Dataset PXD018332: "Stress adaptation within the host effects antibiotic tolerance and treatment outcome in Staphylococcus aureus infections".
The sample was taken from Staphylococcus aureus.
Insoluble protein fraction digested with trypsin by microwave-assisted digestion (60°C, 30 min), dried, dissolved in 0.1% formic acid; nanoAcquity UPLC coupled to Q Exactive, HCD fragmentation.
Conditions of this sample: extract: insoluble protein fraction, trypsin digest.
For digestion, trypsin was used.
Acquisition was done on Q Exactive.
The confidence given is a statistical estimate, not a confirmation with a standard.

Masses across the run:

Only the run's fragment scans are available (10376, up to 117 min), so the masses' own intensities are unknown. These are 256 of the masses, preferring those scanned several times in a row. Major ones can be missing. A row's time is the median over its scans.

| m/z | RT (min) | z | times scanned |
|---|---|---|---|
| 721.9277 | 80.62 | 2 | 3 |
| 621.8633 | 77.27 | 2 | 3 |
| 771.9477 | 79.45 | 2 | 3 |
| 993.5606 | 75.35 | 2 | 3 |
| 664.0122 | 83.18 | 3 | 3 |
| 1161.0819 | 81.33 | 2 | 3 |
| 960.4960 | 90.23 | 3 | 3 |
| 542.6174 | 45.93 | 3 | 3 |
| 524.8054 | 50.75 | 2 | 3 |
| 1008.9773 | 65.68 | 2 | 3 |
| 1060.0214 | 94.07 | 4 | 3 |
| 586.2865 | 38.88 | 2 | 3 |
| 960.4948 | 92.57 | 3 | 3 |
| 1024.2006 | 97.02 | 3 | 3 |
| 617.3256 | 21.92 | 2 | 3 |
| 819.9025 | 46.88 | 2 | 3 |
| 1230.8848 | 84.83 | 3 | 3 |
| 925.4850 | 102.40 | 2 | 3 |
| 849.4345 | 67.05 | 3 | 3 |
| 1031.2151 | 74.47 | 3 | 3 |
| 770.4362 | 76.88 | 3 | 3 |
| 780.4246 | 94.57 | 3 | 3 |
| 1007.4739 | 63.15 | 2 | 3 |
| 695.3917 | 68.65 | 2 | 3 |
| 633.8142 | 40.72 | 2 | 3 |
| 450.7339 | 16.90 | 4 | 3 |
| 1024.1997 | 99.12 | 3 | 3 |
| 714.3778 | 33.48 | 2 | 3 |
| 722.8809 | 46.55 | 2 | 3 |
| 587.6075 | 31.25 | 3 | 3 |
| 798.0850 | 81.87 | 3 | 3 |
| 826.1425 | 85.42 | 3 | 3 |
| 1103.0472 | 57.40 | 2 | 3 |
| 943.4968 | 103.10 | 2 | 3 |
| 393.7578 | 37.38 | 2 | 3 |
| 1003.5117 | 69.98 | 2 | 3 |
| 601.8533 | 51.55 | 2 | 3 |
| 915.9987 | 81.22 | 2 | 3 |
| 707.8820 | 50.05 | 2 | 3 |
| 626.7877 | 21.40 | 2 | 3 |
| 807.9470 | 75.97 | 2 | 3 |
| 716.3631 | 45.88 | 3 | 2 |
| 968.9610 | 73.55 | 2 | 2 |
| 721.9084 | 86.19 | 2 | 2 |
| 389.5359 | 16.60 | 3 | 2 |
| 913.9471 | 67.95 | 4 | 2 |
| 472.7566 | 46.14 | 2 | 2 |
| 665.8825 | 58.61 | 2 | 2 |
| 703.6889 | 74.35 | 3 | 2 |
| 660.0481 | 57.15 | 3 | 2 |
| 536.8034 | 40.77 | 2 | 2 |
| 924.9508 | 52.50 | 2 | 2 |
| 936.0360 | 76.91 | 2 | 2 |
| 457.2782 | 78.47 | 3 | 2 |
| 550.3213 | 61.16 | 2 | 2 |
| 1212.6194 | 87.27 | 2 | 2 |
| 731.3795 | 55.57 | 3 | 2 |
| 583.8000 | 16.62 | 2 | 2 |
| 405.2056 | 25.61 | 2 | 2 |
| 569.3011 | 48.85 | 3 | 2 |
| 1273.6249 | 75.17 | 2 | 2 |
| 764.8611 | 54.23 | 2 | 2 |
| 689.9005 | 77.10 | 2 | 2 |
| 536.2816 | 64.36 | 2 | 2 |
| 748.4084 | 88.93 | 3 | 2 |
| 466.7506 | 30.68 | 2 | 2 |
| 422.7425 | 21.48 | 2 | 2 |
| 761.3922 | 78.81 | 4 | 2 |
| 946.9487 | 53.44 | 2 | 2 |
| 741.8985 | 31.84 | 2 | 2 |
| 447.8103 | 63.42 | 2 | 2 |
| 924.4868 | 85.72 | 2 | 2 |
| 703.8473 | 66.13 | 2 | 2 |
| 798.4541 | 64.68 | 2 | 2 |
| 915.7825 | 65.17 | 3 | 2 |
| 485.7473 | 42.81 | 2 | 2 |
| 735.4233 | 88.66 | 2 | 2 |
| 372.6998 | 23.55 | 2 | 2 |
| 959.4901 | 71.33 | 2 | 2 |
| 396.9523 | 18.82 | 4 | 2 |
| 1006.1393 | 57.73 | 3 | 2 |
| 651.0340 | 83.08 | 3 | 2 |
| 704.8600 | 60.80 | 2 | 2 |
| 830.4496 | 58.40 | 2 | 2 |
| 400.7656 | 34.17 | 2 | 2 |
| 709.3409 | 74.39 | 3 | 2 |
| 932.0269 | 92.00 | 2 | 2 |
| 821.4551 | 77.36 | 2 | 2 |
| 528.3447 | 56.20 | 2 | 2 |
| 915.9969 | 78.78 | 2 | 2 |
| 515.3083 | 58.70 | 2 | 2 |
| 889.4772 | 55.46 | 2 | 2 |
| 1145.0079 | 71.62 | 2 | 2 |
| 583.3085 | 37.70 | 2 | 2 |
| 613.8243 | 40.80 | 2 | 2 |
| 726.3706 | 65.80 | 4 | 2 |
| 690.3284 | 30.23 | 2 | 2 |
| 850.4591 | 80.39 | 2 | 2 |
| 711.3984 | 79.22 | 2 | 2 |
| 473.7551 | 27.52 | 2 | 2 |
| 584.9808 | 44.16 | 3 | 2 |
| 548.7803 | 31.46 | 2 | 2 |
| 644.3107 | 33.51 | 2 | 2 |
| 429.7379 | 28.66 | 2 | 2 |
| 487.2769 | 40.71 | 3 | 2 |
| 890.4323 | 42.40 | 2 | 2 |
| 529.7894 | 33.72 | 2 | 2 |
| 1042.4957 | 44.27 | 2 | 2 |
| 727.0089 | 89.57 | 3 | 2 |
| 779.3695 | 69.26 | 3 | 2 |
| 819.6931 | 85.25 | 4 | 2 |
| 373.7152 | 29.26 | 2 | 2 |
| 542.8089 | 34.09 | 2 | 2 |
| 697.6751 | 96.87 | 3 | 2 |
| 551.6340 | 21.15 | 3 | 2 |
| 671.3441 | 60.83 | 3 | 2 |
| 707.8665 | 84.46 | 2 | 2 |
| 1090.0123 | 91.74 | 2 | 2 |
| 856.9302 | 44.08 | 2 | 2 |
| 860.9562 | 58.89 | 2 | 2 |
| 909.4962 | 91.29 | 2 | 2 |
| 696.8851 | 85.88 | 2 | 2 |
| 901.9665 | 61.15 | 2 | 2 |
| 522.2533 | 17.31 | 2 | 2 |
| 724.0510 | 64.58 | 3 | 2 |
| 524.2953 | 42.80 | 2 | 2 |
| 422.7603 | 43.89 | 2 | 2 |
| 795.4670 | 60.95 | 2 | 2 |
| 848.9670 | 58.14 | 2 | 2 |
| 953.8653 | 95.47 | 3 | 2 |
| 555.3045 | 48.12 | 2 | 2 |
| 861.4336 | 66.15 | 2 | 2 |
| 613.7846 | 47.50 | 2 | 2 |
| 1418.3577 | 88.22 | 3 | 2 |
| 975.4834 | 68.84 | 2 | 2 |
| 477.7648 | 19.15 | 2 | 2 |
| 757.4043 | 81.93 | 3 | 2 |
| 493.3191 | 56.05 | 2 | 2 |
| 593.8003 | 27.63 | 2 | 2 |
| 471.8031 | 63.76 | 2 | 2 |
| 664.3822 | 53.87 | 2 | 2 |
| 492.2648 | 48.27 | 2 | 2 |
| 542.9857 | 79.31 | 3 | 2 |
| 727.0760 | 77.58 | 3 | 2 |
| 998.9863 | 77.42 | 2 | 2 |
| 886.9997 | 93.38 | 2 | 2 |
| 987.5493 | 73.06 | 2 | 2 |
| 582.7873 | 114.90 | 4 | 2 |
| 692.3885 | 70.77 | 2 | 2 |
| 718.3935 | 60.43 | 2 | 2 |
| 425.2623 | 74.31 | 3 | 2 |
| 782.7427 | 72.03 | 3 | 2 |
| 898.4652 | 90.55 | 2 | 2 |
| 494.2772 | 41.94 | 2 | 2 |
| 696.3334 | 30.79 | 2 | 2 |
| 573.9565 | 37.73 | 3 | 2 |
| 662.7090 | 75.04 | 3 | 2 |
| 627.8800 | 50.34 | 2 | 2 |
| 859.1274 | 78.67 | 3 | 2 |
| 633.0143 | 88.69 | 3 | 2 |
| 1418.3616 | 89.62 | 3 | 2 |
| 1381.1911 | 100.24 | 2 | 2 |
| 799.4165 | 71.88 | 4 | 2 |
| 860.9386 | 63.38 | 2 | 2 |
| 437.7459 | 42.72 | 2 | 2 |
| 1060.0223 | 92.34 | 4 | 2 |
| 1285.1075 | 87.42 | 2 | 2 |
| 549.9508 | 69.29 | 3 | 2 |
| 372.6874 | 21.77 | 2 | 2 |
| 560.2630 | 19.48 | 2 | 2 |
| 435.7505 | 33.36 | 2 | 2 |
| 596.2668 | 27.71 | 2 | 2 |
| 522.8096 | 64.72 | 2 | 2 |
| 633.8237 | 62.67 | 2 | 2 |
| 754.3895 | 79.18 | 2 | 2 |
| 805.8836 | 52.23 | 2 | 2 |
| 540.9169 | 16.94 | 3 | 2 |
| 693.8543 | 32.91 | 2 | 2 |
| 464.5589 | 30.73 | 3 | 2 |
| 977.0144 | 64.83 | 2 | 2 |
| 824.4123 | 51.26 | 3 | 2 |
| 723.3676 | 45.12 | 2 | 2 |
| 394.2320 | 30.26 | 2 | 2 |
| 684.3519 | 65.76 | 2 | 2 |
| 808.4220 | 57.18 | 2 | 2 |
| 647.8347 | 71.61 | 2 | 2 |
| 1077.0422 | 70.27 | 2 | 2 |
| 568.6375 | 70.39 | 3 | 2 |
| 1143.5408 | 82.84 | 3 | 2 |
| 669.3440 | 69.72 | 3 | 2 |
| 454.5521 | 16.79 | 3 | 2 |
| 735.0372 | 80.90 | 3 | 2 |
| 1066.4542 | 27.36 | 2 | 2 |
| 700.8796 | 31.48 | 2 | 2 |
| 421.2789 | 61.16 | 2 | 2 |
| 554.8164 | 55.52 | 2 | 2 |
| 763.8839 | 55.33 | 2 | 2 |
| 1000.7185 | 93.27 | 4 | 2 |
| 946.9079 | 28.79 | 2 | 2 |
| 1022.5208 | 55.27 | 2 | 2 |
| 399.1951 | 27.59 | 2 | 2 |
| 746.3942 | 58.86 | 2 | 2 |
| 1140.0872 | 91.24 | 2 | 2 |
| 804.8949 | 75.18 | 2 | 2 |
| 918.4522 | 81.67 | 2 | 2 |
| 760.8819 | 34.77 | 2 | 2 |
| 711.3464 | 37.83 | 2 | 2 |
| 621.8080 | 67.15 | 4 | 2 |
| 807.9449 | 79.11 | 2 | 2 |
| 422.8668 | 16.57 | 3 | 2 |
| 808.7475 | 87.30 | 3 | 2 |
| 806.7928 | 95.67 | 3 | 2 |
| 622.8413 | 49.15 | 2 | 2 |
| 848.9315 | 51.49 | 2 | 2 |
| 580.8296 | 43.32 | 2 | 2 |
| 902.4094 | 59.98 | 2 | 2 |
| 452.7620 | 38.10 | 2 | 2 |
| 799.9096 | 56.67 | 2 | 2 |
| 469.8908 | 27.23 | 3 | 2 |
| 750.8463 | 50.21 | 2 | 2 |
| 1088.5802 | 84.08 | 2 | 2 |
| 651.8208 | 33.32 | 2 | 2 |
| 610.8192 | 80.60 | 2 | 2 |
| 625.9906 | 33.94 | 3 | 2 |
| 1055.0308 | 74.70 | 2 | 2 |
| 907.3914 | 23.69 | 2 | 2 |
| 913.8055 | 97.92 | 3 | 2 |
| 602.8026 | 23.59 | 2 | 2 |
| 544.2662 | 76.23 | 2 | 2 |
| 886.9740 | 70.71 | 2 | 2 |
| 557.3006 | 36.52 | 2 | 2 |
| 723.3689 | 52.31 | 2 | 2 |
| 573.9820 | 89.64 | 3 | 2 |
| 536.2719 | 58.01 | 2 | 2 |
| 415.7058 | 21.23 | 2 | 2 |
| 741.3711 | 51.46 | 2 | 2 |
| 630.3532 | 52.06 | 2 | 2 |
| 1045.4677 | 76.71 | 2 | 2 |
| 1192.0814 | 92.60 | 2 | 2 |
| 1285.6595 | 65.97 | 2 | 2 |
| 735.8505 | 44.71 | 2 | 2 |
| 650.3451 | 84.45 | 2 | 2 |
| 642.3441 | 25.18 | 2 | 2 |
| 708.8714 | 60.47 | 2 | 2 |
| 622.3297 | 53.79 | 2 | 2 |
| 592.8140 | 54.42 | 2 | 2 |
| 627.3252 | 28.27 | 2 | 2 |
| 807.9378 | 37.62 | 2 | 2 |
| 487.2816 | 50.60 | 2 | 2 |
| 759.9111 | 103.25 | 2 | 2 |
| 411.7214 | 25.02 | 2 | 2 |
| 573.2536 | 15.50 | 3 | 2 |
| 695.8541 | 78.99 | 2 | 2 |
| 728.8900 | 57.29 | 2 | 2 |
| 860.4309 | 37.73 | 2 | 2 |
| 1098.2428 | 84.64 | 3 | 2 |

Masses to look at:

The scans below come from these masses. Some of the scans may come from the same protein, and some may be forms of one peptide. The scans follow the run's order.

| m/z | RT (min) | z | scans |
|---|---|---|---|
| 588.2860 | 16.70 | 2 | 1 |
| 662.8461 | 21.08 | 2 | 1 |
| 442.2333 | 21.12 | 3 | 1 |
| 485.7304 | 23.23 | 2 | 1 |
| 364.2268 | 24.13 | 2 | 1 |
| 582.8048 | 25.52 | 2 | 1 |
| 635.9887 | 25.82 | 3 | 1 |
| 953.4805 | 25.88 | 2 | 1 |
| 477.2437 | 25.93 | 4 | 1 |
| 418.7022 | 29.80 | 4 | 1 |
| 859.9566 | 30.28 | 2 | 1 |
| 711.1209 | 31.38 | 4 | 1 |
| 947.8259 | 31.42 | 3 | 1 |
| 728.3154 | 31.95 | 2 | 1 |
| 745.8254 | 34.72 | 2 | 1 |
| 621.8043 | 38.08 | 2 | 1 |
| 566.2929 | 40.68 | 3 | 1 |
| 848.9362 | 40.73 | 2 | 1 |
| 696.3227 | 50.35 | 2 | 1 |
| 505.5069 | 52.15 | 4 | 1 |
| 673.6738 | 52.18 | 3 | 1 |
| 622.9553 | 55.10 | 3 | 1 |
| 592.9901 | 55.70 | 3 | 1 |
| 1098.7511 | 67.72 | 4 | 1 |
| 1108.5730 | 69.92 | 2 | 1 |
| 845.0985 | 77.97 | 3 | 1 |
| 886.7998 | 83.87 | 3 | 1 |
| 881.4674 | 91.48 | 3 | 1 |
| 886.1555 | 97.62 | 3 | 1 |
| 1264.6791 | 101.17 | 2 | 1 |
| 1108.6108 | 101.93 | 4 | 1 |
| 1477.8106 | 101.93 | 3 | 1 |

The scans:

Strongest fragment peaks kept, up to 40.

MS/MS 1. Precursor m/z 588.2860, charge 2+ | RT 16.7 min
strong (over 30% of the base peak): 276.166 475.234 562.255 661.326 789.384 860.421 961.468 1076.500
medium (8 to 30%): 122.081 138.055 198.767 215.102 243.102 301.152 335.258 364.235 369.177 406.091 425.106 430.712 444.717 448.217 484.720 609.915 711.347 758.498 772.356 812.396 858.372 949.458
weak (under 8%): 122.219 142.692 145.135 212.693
Proposed sequence: VDTAQVNGDTR 0.99
Fragment annotation:
215.102: b2
276.166: y2
301.152: internal TAQ
369.177: b4-H2O
430.712: y8++
448.217: y4
562.255: y5
661.326: y6
772.356: y7-NH3
789.384: y7
860.421: y8
961.468: y9
1076.500: y10

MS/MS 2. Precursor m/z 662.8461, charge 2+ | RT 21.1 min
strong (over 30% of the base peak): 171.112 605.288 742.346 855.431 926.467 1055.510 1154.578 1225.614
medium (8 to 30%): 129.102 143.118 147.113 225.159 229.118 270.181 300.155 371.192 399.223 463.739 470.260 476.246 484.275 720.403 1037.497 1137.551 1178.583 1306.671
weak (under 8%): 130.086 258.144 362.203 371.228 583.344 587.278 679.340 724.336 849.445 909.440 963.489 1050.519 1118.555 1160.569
Proposed sequence: VAVEALHENSQK 0.99
Fragment annotation:
129.102: y1-H2O
130.086: y1-NH3
143.118: a2
147.113: y1
171.112: b2
229.118: internal VE
258.144: y2-NH3
270.181: b3
300.155: internal AVE
362.203: y3
371.192: internal AVEA
371.228: a4
399.223: b4
463.739: y8++
470.260: b5
476.246: y4
583.344: b6
587.278: y5-H2O
605.288: y5
720.403: b7
724.336: y6-H2O
742.346: y6
849.445: b8
855.431: y7
909.440: y8-NH3
926.467: y8
963.489: b9
1037.497: y9-H2O
1050.519: b10
1055.510: y9
1137.551: y10-NH3
1154.578: y10
1160.569: b11-H2O
1178.583: b11
1225.614: y11

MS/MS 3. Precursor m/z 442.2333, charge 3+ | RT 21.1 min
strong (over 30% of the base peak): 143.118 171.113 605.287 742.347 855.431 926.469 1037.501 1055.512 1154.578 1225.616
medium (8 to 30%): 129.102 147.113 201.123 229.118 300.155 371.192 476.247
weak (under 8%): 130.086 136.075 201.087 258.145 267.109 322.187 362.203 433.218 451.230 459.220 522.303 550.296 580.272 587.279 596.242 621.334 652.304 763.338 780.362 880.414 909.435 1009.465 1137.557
Same neutral mass as scan 2, in a different charge state and at about the same time. The peaks in common include scan 2's y4, y5, y6, y7, y8, y9, y10 and y11.
Proposed sequence: VAVEALHENSQK 0.99
Fragment annotation:
129.102: y1-H2O
130.086: y1-NH3
143.118: a2
147.113: y1
171.113: b2
201.087: internal EA
201.123: internal VE-CO
229.118: internal VE
258.145: y2-NH3
267.109: internal HE
300.155: internal AVE
322.187: internal ALH
362.203: y3
371.192: internal AVEA
451.230: internal EALH
459.220: y4-NH3
476.247: y4
587.279: y5-H2O
605.287: y5
742.347: y6
855.431: y7
909.435: y8-NH3
926.469: y8
1037.501: y9-H2O
1055.512: y9
1137.557: y10-NH3
1154.578: y10
1225.616: y11

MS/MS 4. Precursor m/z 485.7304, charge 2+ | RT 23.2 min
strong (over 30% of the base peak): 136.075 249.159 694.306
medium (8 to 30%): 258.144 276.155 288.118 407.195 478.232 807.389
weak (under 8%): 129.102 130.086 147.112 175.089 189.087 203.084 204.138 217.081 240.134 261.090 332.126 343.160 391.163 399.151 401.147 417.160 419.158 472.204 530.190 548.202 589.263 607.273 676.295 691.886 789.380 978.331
Proposed sequence: YISEAMEK 0.99
Fragment annotation:
129.102: y1-H2O
130.086: y1-NH3
136.075: immonium Y
147.112: y1
175.089: internal AM-CO
189.087: internal SE-CO
203.084: internal AM
217.081: internal SE
249.159: a2
258.144: y2-H2O
261.090: internal ME
276.155: y2
288.118: internal SEA
332.126: internal EAM
407.195: y3
419.158: internal SEAM
478.232: y4
589.263: y5-H2O
607.273: y5
676.295: y6-H2O
694.306: y6
789.380: y7-H2O
807.389: y7

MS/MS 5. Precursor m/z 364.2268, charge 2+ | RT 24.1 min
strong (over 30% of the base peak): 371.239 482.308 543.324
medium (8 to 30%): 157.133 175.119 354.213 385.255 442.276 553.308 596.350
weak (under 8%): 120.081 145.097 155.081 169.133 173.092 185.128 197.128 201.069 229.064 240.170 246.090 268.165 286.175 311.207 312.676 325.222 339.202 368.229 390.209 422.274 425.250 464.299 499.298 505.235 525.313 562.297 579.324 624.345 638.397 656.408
Proposed sequence: ALTAPVR 0.99
Fragment annotation:
145.097: internal TA-CO
155.081: internal TA-H2O
157.133: a2
169.133: internal PV-CO
173.092: internal TA
175.119: y1
185.128: b2
197.128: internal PV
268.165: b3-H2O
286.175: b3
339.202: b4-H2O
354.213: y3-NH3
371.239: y3
425.250: y4-NH3
442.276: y4
525.313: y5-H2O
543.324: y5
638.397: y6-H2O
656.408: y6

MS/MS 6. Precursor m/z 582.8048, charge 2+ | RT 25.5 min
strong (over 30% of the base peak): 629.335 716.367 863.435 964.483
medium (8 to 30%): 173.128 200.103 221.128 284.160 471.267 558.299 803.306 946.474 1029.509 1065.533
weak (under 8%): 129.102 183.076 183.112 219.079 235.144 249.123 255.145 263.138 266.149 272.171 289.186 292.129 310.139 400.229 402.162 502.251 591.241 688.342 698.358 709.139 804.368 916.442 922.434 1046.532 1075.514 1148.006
Proposed sequence: VTTFSASAQPR 0.99
Fragment annotation:
173.128: a2
183.112: b2-H2O
200.103: internal AQ
221.128: internal TF-CO
249.123: internal TF
255.145: y2-NH3
272.171: y2
284.160: b3-H2O
400.229: y3
471.267: y4
558.299: y5
629.335: y6
698.358: y7-H2O
716.367: y7
863.435: y8
946.474: y9-H2O
964.483: y9
1065.533: y10

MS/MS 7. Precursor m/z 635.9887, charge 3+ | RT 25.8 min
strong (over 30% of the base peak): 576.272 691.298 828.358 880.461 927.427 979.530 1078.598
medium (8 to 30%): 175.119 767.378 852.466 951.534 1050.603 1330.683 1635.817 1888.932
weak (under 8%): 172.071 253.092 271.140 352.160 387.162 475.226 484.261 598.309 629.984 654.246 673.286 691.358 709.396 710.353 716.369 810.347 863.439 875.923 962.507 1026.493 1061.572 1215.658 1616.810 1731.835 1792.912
Proposed sequence: NGVGRPEGIVVHDTANDR 0.99
Fragment annotation:
172.071: b2
175.119: y1
253.092: internal HD
271.140: b3
352.160: internal VHD
387.162: y3-NH3
475.226: y4
484.261: b5
576.272: y5
629.984: precursor-H2O+++
673.286: y6-H2O
691.298: y6
710.353: b7
716.369: b14++
767.378: b8
810.347: y7-H2O
828.358: y7
852.466: a9
863.439: b9-NH3
880.461: b9
927.427: y8
951.534: a10
962.507: b10-NH3
979.530: b10
1026.493: y9
1050.603: a11
1061.572: b11-NH3
1078.598: b11
1215.658: b12
1330.683: b13
1616.810: b16
1635.817: y15
1731.835: b17

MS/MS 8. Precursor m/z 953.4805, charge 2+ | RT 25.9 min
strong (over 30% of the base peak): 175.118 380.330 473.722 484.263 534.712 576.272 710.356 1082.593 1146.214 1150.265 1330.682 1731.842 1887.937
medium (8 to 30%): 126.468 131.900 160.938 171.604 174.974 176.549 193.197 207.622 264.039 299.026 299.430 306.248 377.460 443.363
The same neutral mass as scan 7, at another charge and at about the same time. Recurring here: scan 7's b5, b7, b13, b17, y1 and y5.
Proposed sequence: NGVGRPEGIVVHDTANDR 0.60
Fragment annotation:
175.118: y1
484.263: b5
576.272: y5
710.356: b7
1330.682: b13
1731.842: b17

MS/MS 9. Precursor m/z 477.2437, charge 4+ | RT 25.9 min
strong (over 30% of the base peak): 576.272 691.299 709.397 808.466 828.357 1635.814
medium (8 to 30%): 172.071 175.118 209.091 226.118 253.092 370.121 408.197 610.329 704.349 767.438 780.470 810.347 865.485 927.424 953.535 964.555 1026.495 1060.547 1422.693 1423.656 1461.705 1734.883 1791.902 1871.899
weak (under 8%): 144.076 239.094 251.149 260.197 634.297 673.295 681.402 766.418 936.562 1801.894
Same neutral mass as scan 7, at another charge and at about the same time. The peaks in common include that scan's b2, y1, y5, y6, y7, y8, y9 and y15.
Proposed sequence: NGVGRPEGIVVHDTANDR 0.99
Fragment annotation:
144.076: a2
172.071: b2
175.118: y1
253.092: internal HD
576.272: y5
673.295: y6-H2O
691.299: y6
810.347: y7-H2O
828.357: y7
927.424: y8
1026.495: y9
1422.693: y13
1635.814: y15
1734.883: y16
1791.902: y17

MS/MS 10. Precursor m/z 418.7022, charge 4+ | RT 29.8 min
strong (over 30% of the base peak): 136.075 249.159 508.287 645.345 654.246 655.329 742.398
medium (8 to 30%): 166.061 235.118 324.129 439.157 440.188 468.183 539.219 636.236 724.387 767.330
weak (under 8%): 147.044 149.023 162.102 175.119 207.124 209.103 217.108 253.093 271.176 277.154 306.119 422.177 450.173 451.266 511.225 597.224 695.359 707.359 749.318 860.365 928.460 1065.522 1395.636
Proposed sequence: YLGGTDHADPHGYLR 0.99
Fragment annotation:
136.075: immonium Y
175.119: y1
207.124: internal PH-CO
209.103: internal HA
235.118: internal PH
249.159: a2
253.093: internal DH
271.176: y2-NH3
277.154: b2
324.129: internal DHA
439.157: internal DHAD
451.266: y3
508.287: y4
645.345: y5
742.398: y6
928.460: y8
1065.522: y9
1395.636: y13

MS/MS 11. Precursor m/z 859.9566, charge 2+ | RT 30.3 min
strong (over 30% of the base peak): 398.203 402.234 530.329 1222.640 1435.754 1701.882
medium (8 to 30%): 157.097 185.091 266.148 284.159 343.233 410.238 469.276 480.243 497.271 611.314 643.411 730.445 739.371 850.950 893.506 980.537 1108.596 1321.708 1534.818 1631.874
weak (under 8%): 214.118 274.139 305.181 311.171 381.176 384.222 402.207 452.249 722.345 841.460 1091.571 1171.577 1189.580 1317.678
Proposed sequence: SPVNVNQSYSIKPGTK 0.99
Fragment annotation:
157.097: a2
185.091: b2
214.118: internal VN
266.148: b3-H2O
284.159: b3
305.181: y3
311.171: internal PVN
381.176: b4-NH3
384.222: y4-H2O
398.203: b4
402.234: y4
410.238: internal PVNV
469.276: a5
480.243: b5-NH3
497.271: b5
530.329: y5
611.314: b6
643.411: y6
722.345: b7-NH3
730.445: y7
739.371: b7
850.950: precursor-H2O++
893.506: y8
980.537: y9
1091.571: y10-NH3
1108.596: y10
1171.577: b11-H2O
1189.580: b11
1222.640: y11
1317.678: b12
1321.708: y12
1435.754: y13
1534.818: y14
1631.874: y15

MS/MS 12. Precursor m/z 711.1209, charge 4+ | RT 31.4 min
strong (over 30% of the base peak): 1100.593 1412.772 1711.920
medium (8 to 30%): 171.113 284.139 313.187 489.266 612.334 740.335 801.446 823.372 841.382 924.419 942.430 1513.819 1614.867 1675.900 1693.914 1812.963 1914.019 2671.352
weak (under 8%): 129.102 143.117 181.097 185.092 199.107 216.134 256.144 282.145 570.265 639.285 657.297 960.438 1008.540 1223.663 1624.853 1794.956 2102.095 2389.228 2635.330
Proposed sequence: VAPWGTQSTTTPTTPSKPTTPSKPSTGK 0.90
Fragment annotation:
129.102: y1-H2O
143.117: a2
171.113: b2
181.097: internal TP-H2O
185.092: internal PS
199.107: internal TP
216.134: internal SK
256.144: internal PW-CO
284.139: internal PW
313.187: internal PSK
489.266: y5
570.265: internal PWGTQ
612.334: internal PTTPSK
657.297: internal PWGTQS
801.446: y8
1100.593: y11
1412.772: y14
1513.819: y15
1614.867: y16
1693.914: y17-H2O
1711.920: y17
1794.956: y18-H2O
1812.963: y18
1914.019: y19
2102.095: y21
2671.352: y26

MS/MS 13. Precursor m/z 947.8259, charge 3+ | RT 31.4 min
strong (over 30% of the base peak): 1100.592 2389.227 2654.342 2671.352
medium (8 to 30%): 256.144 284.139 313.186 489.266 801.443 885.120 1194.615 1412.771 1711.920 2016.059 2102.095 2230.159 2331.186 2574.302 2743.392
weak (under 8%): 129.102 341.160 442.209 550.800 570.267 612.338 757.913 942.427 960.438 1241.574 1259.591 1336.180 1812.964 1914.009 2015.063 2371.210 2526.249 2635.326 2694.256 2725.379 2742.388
Same neutral mass as scan 12, in a different charge state and at about the same time. The peaks in common include scan 12's y8, y11, y14, y17, y18, y19, y21 and y26.
Proposed sequence: VAPWGTQSTTTPTTPSKPTTPSKPSTGK 0.99
Fragment annotation:
129.102: y1-H2O
256.144: internal PW-CO
284.139: internal PW
313.186: internal PSK
341.160: internal PWG
442.209: internal PWGT
489.266: y5
550.800: y11++
570.267: internal PWGTQ
612.338: internal PTTPSK
801.443: y8
1100.592: y11
1194.615: y24++
1336.180: y26++
1412.771: y14
1711.920: y17
1812.964: y18
1914.009: y19
2015.063: y20
2102.095: y21
2230.159: y22
2331.186: y23
2371.210: y24-NH3
2574.302: y25
2654.342: y26-NH3
2671.352: y26
2725.379: y27-NH3
2742.388: y27
2743.392: y27 iso1

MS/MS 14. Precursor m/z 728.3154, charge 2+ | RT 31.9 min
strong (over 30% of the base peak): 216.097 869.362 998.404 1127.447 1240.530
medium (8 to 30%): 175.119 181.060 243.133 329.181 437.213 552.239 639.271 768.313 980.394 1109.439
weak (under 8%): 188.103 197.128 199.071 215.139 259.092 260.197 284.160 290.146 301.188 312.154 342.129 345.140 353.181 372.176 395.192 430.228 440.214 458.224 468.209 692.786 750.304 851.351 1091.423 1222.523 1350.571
Proposed sequence: SQIEETESDFDR 0.99
Fragment annotation:
175.119: y1
188.103: a2
199.071: b2-NH3
215.139: internal IE-CO
216.097: b2
243.133: internal IE
259.092: internal EE
290.146: y2
301.188: a3
312.154: b3-NH3
329.181: b3
372.176: internal IEE
430.228: a4
437.213: y3
440.214: b4-H2O
458.224: b4
552.239: y4
639.271: y5
750.304: y6-H2O
768.313: y6
851.351: y7-H2O
869.362: y7
980.394: y8-H2O
998.404: y8
1109.439: y9-H2O
1127.447: y9
1222.523: y10-H2O
1240.530: y10
1350.571: y11-H2O

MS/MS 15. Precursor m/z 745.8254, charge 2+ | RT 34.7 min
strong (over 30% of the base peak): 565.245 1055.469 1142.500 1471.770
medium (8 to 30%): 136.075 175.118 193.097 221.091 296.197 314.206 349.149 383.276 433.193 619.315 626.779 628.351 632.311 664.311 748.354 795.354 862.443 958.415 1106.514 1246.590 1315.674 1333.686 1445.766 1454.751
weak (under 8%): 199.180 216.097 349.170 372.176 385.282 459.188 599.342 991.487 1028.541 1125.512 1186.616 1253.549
Proposed sequence: GYQSPYMVTDSDK 0.99
Fragment annotation:
136.075: immonium Y
193.097: a2
216.097: internal QS
221.091: b2
349.149: b3
349.170: y3
565.245: y5
626.779: y11-H2O++
664.311: y6
795.354: y7
958.415: y8
1055.469: y9

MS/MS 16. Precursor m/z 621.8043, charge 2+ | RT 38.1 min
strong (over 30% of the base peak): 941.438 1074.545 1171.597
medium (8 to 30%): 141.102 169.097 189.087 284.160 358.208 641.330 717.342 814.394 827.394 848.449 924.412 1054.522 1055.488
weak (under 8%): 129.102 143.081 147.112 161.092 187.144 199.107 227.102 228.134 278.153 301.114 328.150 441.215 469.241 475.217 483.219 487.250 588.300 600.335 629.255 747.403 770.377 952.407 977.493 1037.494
Proposed sequence: STINGEISYMK 0.99
Fragment annotation:
129.102: y1-H2O
147.112: y1
161.092: a2
189.087: b2
278.153: y2
284.160: b3-H2O
301.114: internal NGE
441.215: y3
641.330: y5
770.377: y6
827.394: y7
924.412: y8-NH3
941.438: y8
1037.494: y9-NH3
1054.522: y9
Another precursor seems to contribute: APPETFIEPNK/2 at m/z 621.82, with b2 169.097, y3 358.208, y4 487.250, y5 600.335, y6 747.403, y7 848.449, y8 977.493, y9 1074.545, y10 1171.597

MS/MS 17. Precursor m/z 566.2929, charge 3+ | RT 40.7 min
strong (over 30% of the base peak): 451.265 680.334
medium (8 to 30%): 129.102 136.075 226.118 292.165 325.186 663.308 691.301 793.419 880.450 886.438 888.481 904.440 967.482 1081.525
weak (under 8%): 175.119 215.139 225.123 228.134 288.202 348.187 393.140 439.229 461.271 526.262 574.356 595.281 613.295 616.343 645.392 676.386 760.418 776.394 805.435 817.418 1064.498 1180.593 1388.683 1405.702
Proposed sequence: YKPQVNSSINDYIR 0.98
Fragment annotation:
136.075: immonium Y
175.119: y1
226.118: internal PQ
228.134: internal QV
288.202: y2
292.165: b2
325.186: internal PQV
393.140: internal NDY
439.229: internal PQVN
451.265: y3
526.262: internal PQVNS
613.295: internal PQVNSS
616.343: b5
663.308: y5-NH3
680.334: y5
776.394: y6-NH3
793.419: y6
817.418: b7
880.450: y7
886.438: b8-H2O
967.482: y8
1064.498: y9-NH3
1081.525: y9
1180.593: y10
1388.683: y12-NH3
1405.702: y12

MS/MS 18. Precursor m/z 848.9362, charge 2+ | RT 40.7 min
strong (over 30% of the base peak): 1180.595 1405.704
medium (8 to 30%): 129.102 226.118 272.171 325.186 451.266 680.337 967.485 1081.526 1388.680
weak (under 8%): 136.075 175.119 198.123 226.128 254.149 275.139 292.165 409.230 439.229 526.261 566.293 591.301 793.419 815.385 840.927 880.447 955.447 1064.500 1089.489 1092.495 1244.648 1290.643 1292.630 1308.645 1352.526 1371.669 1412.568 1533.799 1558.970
Same neutral mass as scan 17, at another charge and at about the same time. Shared peaks include scan 17's y3, y5, y6, y7, y8, y9, y10 and y12.
Proposed sequence: YKPQVNSSINDYIR 0.99
Fragment annotation:
136.075: immonium Y
175.119: y1
198.123: internal PQ-CO
226.118: internal PQ
275.139: b2-NH3
292.165: b2
325.186: internal PQV
439.229: internal PQVN
451.266: y3
526.261: internal PQVNS
566.293: y4
680.337: y5
793.419: y6
880.447: y7
967.485: y8
1064.500: y9-NH3
1081.526: y9
1180.595: y10
1290.643: y11-H2O
1308.645: y11
1388.680: y12-NH3
1405.704: y12
1533.799: y13

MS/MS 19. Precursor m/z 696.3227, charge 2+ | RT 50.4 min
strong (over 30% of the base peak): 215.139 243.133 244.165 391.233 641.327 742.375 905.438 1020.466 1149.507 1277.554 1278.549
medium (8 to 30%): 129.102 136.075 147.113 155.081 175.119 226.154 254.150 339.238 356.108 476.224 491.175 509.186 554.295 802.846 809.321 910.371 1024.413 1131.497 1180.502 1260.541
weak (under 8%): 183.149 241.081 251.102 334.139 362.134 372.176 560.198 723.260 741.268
Proposed sequence: IEEDYTSYFPK 0.99
Fragment annotation:
129.102: y1-H2O
136.075: immonium Y
147.113: y1
215.139: a2
226.154: y2-H2O
243.133: b2
244.165: y2
251.102: internal SY
372.176: b3
391.233: y3
509.186: internal EDYT
554.295: y4
641.327: y5
742.375: y6
905.438: y7
1020.466: y8
1131.497: y9-H2O
1149.507: y9
1260.541: y10-H2O
1278.549: y10

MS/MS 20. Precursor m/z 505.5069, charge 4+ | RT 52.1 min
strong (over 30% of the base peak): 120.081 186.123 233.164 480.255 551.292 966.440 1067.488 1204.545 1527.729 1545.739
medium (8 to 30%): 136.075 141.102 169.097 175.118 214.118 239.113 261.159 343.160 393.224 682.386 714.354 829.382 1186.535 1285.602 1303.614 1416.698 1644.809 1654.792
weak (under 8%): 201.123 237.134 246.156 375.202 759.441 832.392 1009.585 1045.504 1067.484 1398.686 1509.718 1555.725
Proposed sequence: FINVEIVHTHDYASFAR 0.99
Fragment annotation:
120.081: immonium F
136.075: immonium Y
175.118: y1
186.123: internal NV-CO
214.118: internal NV
233.164: a2
237.134: internal VH
239.113: internal HT
246.156: y2
261.159: b2
343.160: internal NVE
375.202: b3
393.224: y3
480.255: y4
551.292: y5
714.354: y6
829.382: y7
966.440: y8
1067.488: y9
1186.535: y10-H2O
1204.545: y10
1285.602: y11-H2O
1303.614: y11
1398.686: y12-H2O
1416.698: y12
1527.729: y13-H2O
1545.739: y13
1644.809: y14

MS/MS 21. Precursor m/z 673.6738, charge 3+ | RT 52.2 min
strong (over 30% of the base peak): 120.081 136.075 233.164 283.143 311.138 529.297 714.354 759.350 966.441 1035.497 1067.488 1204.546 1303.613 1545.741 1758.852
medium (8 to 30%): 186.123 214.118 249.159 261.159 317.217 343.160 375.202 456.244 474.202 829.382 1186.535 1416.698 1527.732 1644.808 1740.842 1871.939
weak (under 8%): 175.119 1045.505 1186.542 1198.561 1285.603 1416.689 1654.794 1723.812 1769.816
Same neutral mass as scan 20, in a different charge state and at about the same time. Shared peaks include that scan's y7, y8, y9, y10, y11, y12, y13 and y14.
Proposed sequence: FINVEIVHTHDYASFAR 0.99
Fragment annotation:
120.081: immonium F
136.075: immonium Y
175.119: y1
186.123: internal NV-CO
214.118: internal NV
233.164: a2
261.159: b2
343.160: internal NVE
375.202: b3
456.244: internal INVE
714.354: y6
829.382: y7
966.441: y8
1067.488: y9
1186.542: y10-H2O
1204.546: y10
1285.603: y11-H2O
1303.613: y11
1416.698: y12
1527.732: y13-H2O
1545.741: y13
1644.808: y14
1740.842: y15-H2O
1758.852: y15
1871.939: y16

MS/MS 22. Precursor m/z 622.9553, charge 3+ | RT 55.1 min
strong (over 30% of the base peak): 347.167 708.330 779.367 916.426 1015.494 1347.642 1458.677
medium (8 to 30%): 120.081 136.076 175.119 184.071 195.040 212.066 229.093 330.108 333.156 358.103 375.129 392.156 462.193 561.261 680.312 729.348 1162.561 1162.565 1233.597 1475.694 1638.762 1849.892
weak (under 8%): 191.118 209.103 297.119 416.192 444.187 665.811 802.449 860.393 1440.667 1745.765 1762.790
Proposed sequence: NNYQNAFVHAFVDGDR 0.99
Fragment annotation:
120.081: immonium F
136.076: immonium Y
175.119: y1
209.103: internal HA
212.066: b2-NH3
229.093: b2
333.156: internal NAF
347.167: y3
375.129: b3-NH3
392.156: b3
444.187: y4-H2O
462.193: y4
561.261: y5
665.811: y12-NH3++
708.330: y6
729.348: y13-H2O++
779.367: y7
916.426: y8
1015.494: y9
1162.565: y10
1233.597: y11
1347.642: y12
1458.677: y13-NH3
1475.694: y13
1638.762: y14

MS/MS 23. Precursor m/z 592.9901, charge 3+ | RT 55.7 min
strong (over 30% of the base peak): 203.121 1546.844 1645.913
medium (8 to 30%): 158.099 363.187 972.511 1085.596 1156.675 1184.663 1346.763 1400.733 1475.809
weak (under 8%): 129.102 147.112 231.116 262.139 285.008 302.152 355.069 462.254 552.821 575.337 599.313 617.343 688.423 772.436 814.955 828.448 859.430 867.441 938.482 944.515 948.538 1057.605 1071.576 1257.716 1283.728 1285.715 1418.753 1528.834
Proposed sequence: MVAELERPYILVTDK 0.99
Fragment annotation:
129.102: y1-H2O
147.112: y1
203.121: a2
231.116: b2
262.139: y2
302.152: b3
363.187: y3
462.254: y4
552.821: y9++
575.337: y5
617.343: y10++
688.423: y6
948.538: y8
1346.763: y11
1475.809: y12
1528.834: y13-H2O
1546.844: y13
1645.913: y14

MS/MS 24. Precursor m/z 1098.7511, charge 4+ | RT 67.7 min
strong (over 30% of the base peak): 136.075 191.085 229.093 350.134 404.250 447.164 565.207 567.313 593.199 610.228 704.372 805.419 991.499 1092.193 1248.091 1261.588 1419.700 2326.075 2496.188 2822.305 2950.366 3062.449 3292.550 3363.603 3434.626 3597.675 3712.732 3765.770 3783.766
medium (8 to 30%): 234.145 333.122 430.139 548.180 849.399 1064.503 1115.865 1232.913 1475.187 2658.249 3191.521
Proposed sequence: SMNNYADYAATQLQYYGLKPDSAEYDGNGTVWTHYAVSK 0.90
Fragment annotation:
136.075: immonium Y
191.085: a2
229.093: internal NN
234.145: y2
333.122: b3
350.134: internal YAD
404.250: y4
430.139: b4-NH3
447.164: b4
567.313: y5
593.199: b5-NH3
610.228: b5
704.372: y6
805.419: y7
849.399: y15++
991.499: y8
1248.091: y23++
1261.588: y34+++
1419.700: y13
1475.187: y26++
2658.249: y24
3062.449: y27

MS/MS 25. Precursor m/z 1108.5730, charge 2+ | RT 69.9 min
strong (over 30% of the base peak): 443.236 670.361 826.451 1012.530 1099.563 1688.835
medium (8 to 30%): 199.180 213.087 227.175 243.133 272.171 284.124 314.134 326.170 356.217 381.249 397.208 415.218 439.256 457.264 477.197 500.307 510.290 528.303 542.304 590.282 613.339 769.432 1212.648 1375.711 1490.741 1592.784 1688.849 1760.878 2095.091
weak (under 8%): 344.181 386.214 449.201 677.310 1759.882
Proposed sequence: IIETAPTDYLSWGVGAVGNPR 0.99
Fragment annotation:
199.180: a2
227.175: b2
243.133: internal IE
272.171: y2
314.134: internal PTD
326.170: internal IET-H2O
344.181: internal IET
356.217: b3
386.214: y3
415.218: internal IETA
439.256: b4-H2O
443.236: y4
457.264: b4
477.197: internal PTDY
500.307: a5
510.290: b5-H2O
528.303: b5
542.304: y5
590.282: internal PTDYL
613.339: y6
670.361: y7
677.310: internal PTDYLS
769.432: y8
826.451: y9
1012.530: y10
1099.563: y11
1212.648: y12
1375.711: y13
1490.741: y14
1688.835: y16
1759.882: y17

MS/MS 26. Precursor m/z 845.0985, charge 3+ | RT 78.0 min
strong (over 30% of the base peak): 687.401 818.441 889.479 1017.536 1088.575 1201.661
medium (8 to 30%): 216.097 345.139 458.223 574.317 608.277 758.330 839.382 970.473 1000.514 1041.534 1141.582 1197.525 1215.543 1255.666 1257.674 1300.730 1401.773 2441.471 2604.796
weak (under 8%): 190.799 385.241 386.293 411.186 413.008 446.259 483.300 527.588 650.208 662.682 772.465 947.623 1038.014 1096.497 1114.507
Proposed sequence: TNEIAGDGTTTATVLAQAMIQEGLK 0.99
Fragment annotation:
216.097: b2
345.139: b3
385.241: internal ATVL
446.259: y4
458.223: b4
574.317: y5
687.401: y6
758.330: b8
818.441: y7
889.479: y8
1000.514: y9-NH3
1017.536: y9
1088.575: y10
1114.507: b12-H2O
1201.661: y11
1215.543: b13-H2O
1300.730: y12
1401.773: y13

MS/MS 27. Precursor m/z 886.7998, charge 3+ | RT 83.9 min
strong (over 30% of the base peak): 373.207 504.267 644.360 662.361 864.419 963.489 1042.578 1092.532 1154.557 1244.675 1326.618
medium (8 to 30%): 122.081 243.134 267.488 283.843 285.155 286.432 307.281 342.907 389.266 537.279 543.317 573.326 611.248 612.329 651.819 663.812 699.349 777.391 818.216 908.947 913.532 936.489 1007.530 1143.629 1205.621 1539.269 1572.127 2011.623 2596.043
Proposed sequence: SALQHAASVAAM[+15.9949]FLTTEAVVASIPEK 0.90
Fragment annotation:
373.207: y3
504.267: b11++
537.279: b5
573.326: y5
644.360: y6
699.349: b14-NH3++
864.419: b17-H2O++
908.947: b18++
913.532: y9
936.489: b10
1007.530: b11
1042.578: y10
1143.629: y11
1154.557: b12
1244.675: y12

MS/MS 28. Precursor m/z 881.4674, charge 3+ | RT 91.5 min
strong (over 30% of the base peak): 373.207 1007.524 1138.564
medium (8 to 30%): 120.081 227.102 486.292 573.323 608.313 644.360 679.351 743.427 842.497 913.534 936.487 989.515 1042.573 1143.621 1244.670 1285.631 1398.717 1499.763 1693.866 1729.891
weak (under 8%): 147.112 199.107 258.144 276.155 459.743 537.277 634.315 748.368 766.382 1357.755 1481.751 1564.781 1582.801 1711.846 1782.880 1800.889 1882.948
Compared with scan 27, the neutral mass is about 16.00 Da lighter. Shared peaks include that scan's b11, y3, y5, y6, y9, y10, y11 and y12. Shifted by that mass: scan 27's b12 to 1138.564.
Proposed sequence: SALQHAASVAAMFLTTEAVVASIPEK 0.99
Fragment annotation:
120.081: immonium F
147.112: y1
199.107: internal PE-CO
227.102: internal PE
258.144: y2-H2O
276.155: y2
373.207: y3
459.743: b10-H2O++
486.292: y4
537.277: b5
573.323: y5
608.313: b6
634.315: b13-H2O++
644.360: y6
679.351: b7
743.427: y7
748.368: b8-H2O
766.382: b8
842.497: y8
913.534: y9
936.487: b10
989.515: b11-H2O
1007.524: b11
1042.573: y10
1138.564: b12
1143.621: y11
1244.670: y12
1285.631: b13
1357.755: y13
1398.717: b14
1481.751: b15-H2O
1499.763: b15
1582.801: b16-H2O
1711.846: b17-H2O
1782.880: b18-H2O
1800.889: b18
1882.948: b19-NH3

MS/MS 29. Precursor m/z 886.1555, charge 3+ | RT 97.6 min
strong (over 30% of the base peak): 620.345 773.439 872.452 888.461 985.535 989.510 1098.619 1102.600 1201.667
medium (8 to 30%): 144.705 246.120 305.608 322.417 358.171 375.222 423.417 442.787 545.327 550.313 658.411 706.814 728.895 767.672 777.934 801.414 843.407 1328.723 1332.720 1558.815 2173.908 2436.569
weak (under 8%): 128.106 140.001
Proposed sequence: KAMLEDLAILTGAQVITDDLGLDLK 0.99
Fragment annotation:
358.171: internal TGAQ
375.222: y3
545.327: y5
658.411: y6
773.439: y7
777.934: b15++
801.414: b7
872.452: b8
888.461: y8
985.535: b9
989.510: y9
1098.619: b10
1102.600: y10
1201.667: y11
1328.723: precursor++
1558.815: y15

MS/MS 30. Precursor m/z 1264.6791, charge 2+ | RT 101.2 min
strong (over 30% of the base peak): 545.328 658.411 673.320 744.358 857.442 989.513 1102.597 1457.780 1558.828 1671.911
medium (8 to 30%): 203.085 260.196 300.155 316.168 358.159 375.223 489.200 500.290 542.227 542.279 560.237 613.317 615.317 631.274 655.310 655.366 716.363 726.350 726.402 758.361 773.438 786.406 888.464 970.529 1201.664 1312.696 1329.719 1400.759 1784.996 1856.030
Compared with scan 29, this peptide measures about 128.10 Da lighter. Recurring here: that scan's y5, y6, y7, y8, y9, y10, y11 and y15. Moved by the same mass: scan 29's b7 to 673.320 (b6 here), b8 to 744.358 (b7 here), b9 to 857.442 (b8 here), b10 to 970.529 (b9 here).
Proposed sequence: AMLEDLAILTGAQVITDDLGLDLK 0.99
Fragment annotation:
203.085: b2
260.196: y2
300.155: internal DLA
316.168: b3
358.159: internal LED
375.223: y3
489.200: internal MLED
542.227: b5-H2O
545.328: y5
560.237: b5
655.310: b6-H2O
658.411: y6
673.320: b6
716.363: a7
726.350: b7-H2O
744.358: b7
773.438: y7
857.442: b8
888.464: y8
970.529: b9
989.513: y9
1102.597: y10
1201.664: y11
1312.696: y12-NH3
1329.719: y12
1400.759: y13
1457.780: y14
1558.828: y15
1671.911: y16
1784.996: y17
1856.030: y18

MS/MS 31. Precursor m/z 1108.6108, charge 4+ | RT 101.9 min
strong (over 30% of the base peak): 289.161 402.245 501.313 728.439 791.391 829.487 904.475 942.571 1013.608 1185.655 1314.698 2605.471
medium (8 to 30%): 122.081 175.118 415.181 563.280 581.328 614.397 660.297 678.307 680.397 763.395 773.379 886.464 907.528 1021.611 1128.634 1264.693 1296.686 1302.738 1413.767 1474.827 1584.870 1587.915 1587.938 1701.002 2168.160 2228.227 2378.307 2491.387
Proposed sequence: ISSFQDILPLLEQVVQSNRPILIVADEVEGDALTNIVLNR 0.99
Fragment annotation:
175.118: y1
289.161: y2
402.245: y3
415.181: internal VADE
501.313: y4
563.280: b5
581.328: internal PLLEQ
614.397: y5
660.297: b6-H2O
678.307: b6
680.397: internal PLLEQV
728.439: y6
763.395: y14-NH3++
773.379: b7-H2O
791.391: b7
829.487: y7
886.464: b8-H2O
904.475: b8
942.571: y8
1013.608: y9
1128.634: y10
1185.655: y11
1296.686: y12-H2O
1302.738: b23++
1314.698: y12
1413.767: y13
2168.160: b19
2378.307: b21
2491.387: b22

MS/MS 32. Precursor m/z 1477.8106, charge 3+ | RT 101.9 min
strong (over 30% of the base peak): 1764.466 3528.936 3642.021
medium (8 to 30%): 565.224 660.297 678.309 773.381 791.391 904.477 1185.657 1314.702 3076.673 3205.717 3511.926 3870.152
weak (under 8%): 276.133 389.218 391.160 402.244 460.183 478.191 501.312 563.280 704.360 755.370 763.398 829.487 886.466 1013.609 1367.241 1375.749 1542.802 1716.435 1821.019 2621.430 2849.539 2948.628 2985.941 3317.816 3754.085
Same neutral mass as scan 31, in a different charge state and at about the same time. Recurring here: that scan's b7, b8, y3, y4, y7, y9, y11 and y12.
Proposed sequence: ISSFQDILPLLEQVVQSNRPILIVADEVEGDALTNIVLNR 0.90
Fragment annotation:
276.133: internal FQ
391.160: internal FQD
402.244: y3
478.191: internal SFQD
501.312: y4
563.280: b5
660.297: b6-H2O
678.309: b6
763.398: y14-NH3++
773.381: b7-H2O
791.391: b7
829.487: y7
886.466: b8-H2O
904.477: b8
1013.609: y9
1185.657: y11
1314.702: y12
1542.802: y14
1764.466: y32++
1821.019: y33++
2621.430: y24
3317.816: y30
3754.085: y34

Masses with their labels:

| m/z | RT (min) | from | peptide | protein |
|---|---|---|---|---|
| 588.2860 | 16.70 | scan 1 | VDTAQVNGDTR | atl |
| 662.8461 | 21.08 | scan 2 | VAVEALHENSQK | groEL |
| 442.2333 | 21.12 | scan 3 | VAVEALHENSQK | groEL |
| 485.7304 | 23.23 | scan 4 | YISEAMEK | groEL |
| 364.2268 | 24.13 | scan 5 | ALTAPVR | groEL |
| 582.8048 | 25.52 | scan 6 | VTTFSASAQPR | atl |
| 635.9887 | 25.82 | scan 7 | NGVGRPEGIVVHDTANDR | atl |
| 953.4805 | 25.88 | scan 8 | NGVGRPEGIVVHDTANDR (uncertain) | atl, if the peptide is right |
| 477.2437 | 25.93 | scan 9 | NGVGRPEGIVVHDTANDR | atl |
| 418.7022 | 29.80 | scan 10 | YLGGTDHADPHGYLR | atl |
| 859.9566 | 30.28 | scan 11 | SPVNVNQSYSIKPGTK | a variant or close relative of atl |
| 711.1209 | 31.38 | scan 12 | VAPWGTQSTTTPTTPSKPTTPSKPSTGK | a variant or close relative of atl |
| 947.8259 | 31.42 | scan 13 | VAPWGTQSTTTPTTPSKPTTPSKPSTGK | a variant or close relative of atl |
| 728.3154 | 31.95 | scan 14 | SQIEETESDFDR | groEL |
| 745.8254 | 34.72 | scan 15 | GYQSPYMVTDSDK | groEL |
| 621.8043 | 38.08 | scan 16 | STINGEISYMK | atl |
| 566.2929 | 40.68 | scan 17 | YKPQVNSSINDYIR | atl |
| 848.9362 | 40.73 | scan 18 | YKPQVNSSINDYIR | atl |
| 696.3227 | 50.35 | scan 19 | IEEDYTSYFPK | atl |
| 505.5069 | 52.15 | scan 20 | FINVEIVHTHDYASFAR | atl |
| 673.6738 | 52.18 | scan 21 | FINVEIVHTHDYASFAR | atl |
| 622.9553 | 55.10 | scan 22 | NNYQNAFVHAFVDGDR | atl |
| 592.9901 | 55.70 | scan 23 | MVAELERPYILVTDK | groEL |
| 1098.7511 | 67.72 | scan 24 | SMNNYADYAATQLQYYGLKPDSAEYDGNGTVWTHYAVSK | atl |
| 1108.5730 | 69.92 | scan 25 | IIETAPTDYLSWGVGAVGNPR | atl |
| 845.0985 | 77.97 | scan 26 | TNEIAGDGTTTATVLAQAMIQEGLK | groEL |
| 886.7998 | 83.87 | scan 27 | SALQHAASVAAM[+15.9949]FLTTEAVVASIPEK | groEL |
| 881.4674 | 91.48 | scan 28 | SALQHAASVAAMFLTTEAVVASIPEK | groEL |
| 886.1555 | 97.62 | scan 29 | KAMLEDLAILTGAQVITDDLGLDLK | groEL |
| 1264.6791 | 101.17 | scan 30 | AMLEDLAILTGAQVITDDLGLDLK | groEL |
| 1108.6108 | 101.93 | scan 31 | ISSFQDILPLLEQVVQSNRPILIVADEVEGDALTNIVLNR | groEL |
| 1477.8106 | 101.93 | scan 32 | ISSFQDILPLLEQVVQSNRPILIVADEVEGDALTNIVLNR | groEL |

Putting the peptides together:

- Scans 1, 6, 7, 9, 10, 11, 12, 13, 16, 17, 18, 19, 20, 21, 22, 24 and 25: 13 peptides of Bifunctional autolysin (atl, P0C5Z8) or of its close relatives. Scan 8 may belong here too.
- Scans 2, 3, 4, 5, 14, 15, 23, 26, 27, 28, 29, 30, 31 and 32: 11 peptides of Chaperonin GroEL (groEL, P63766). These scans cover residues 80-104, 125-136, 159-166, 196-223, 225-264, 284-308, 349-360, 443-449 and 499-524 of its 538 residues.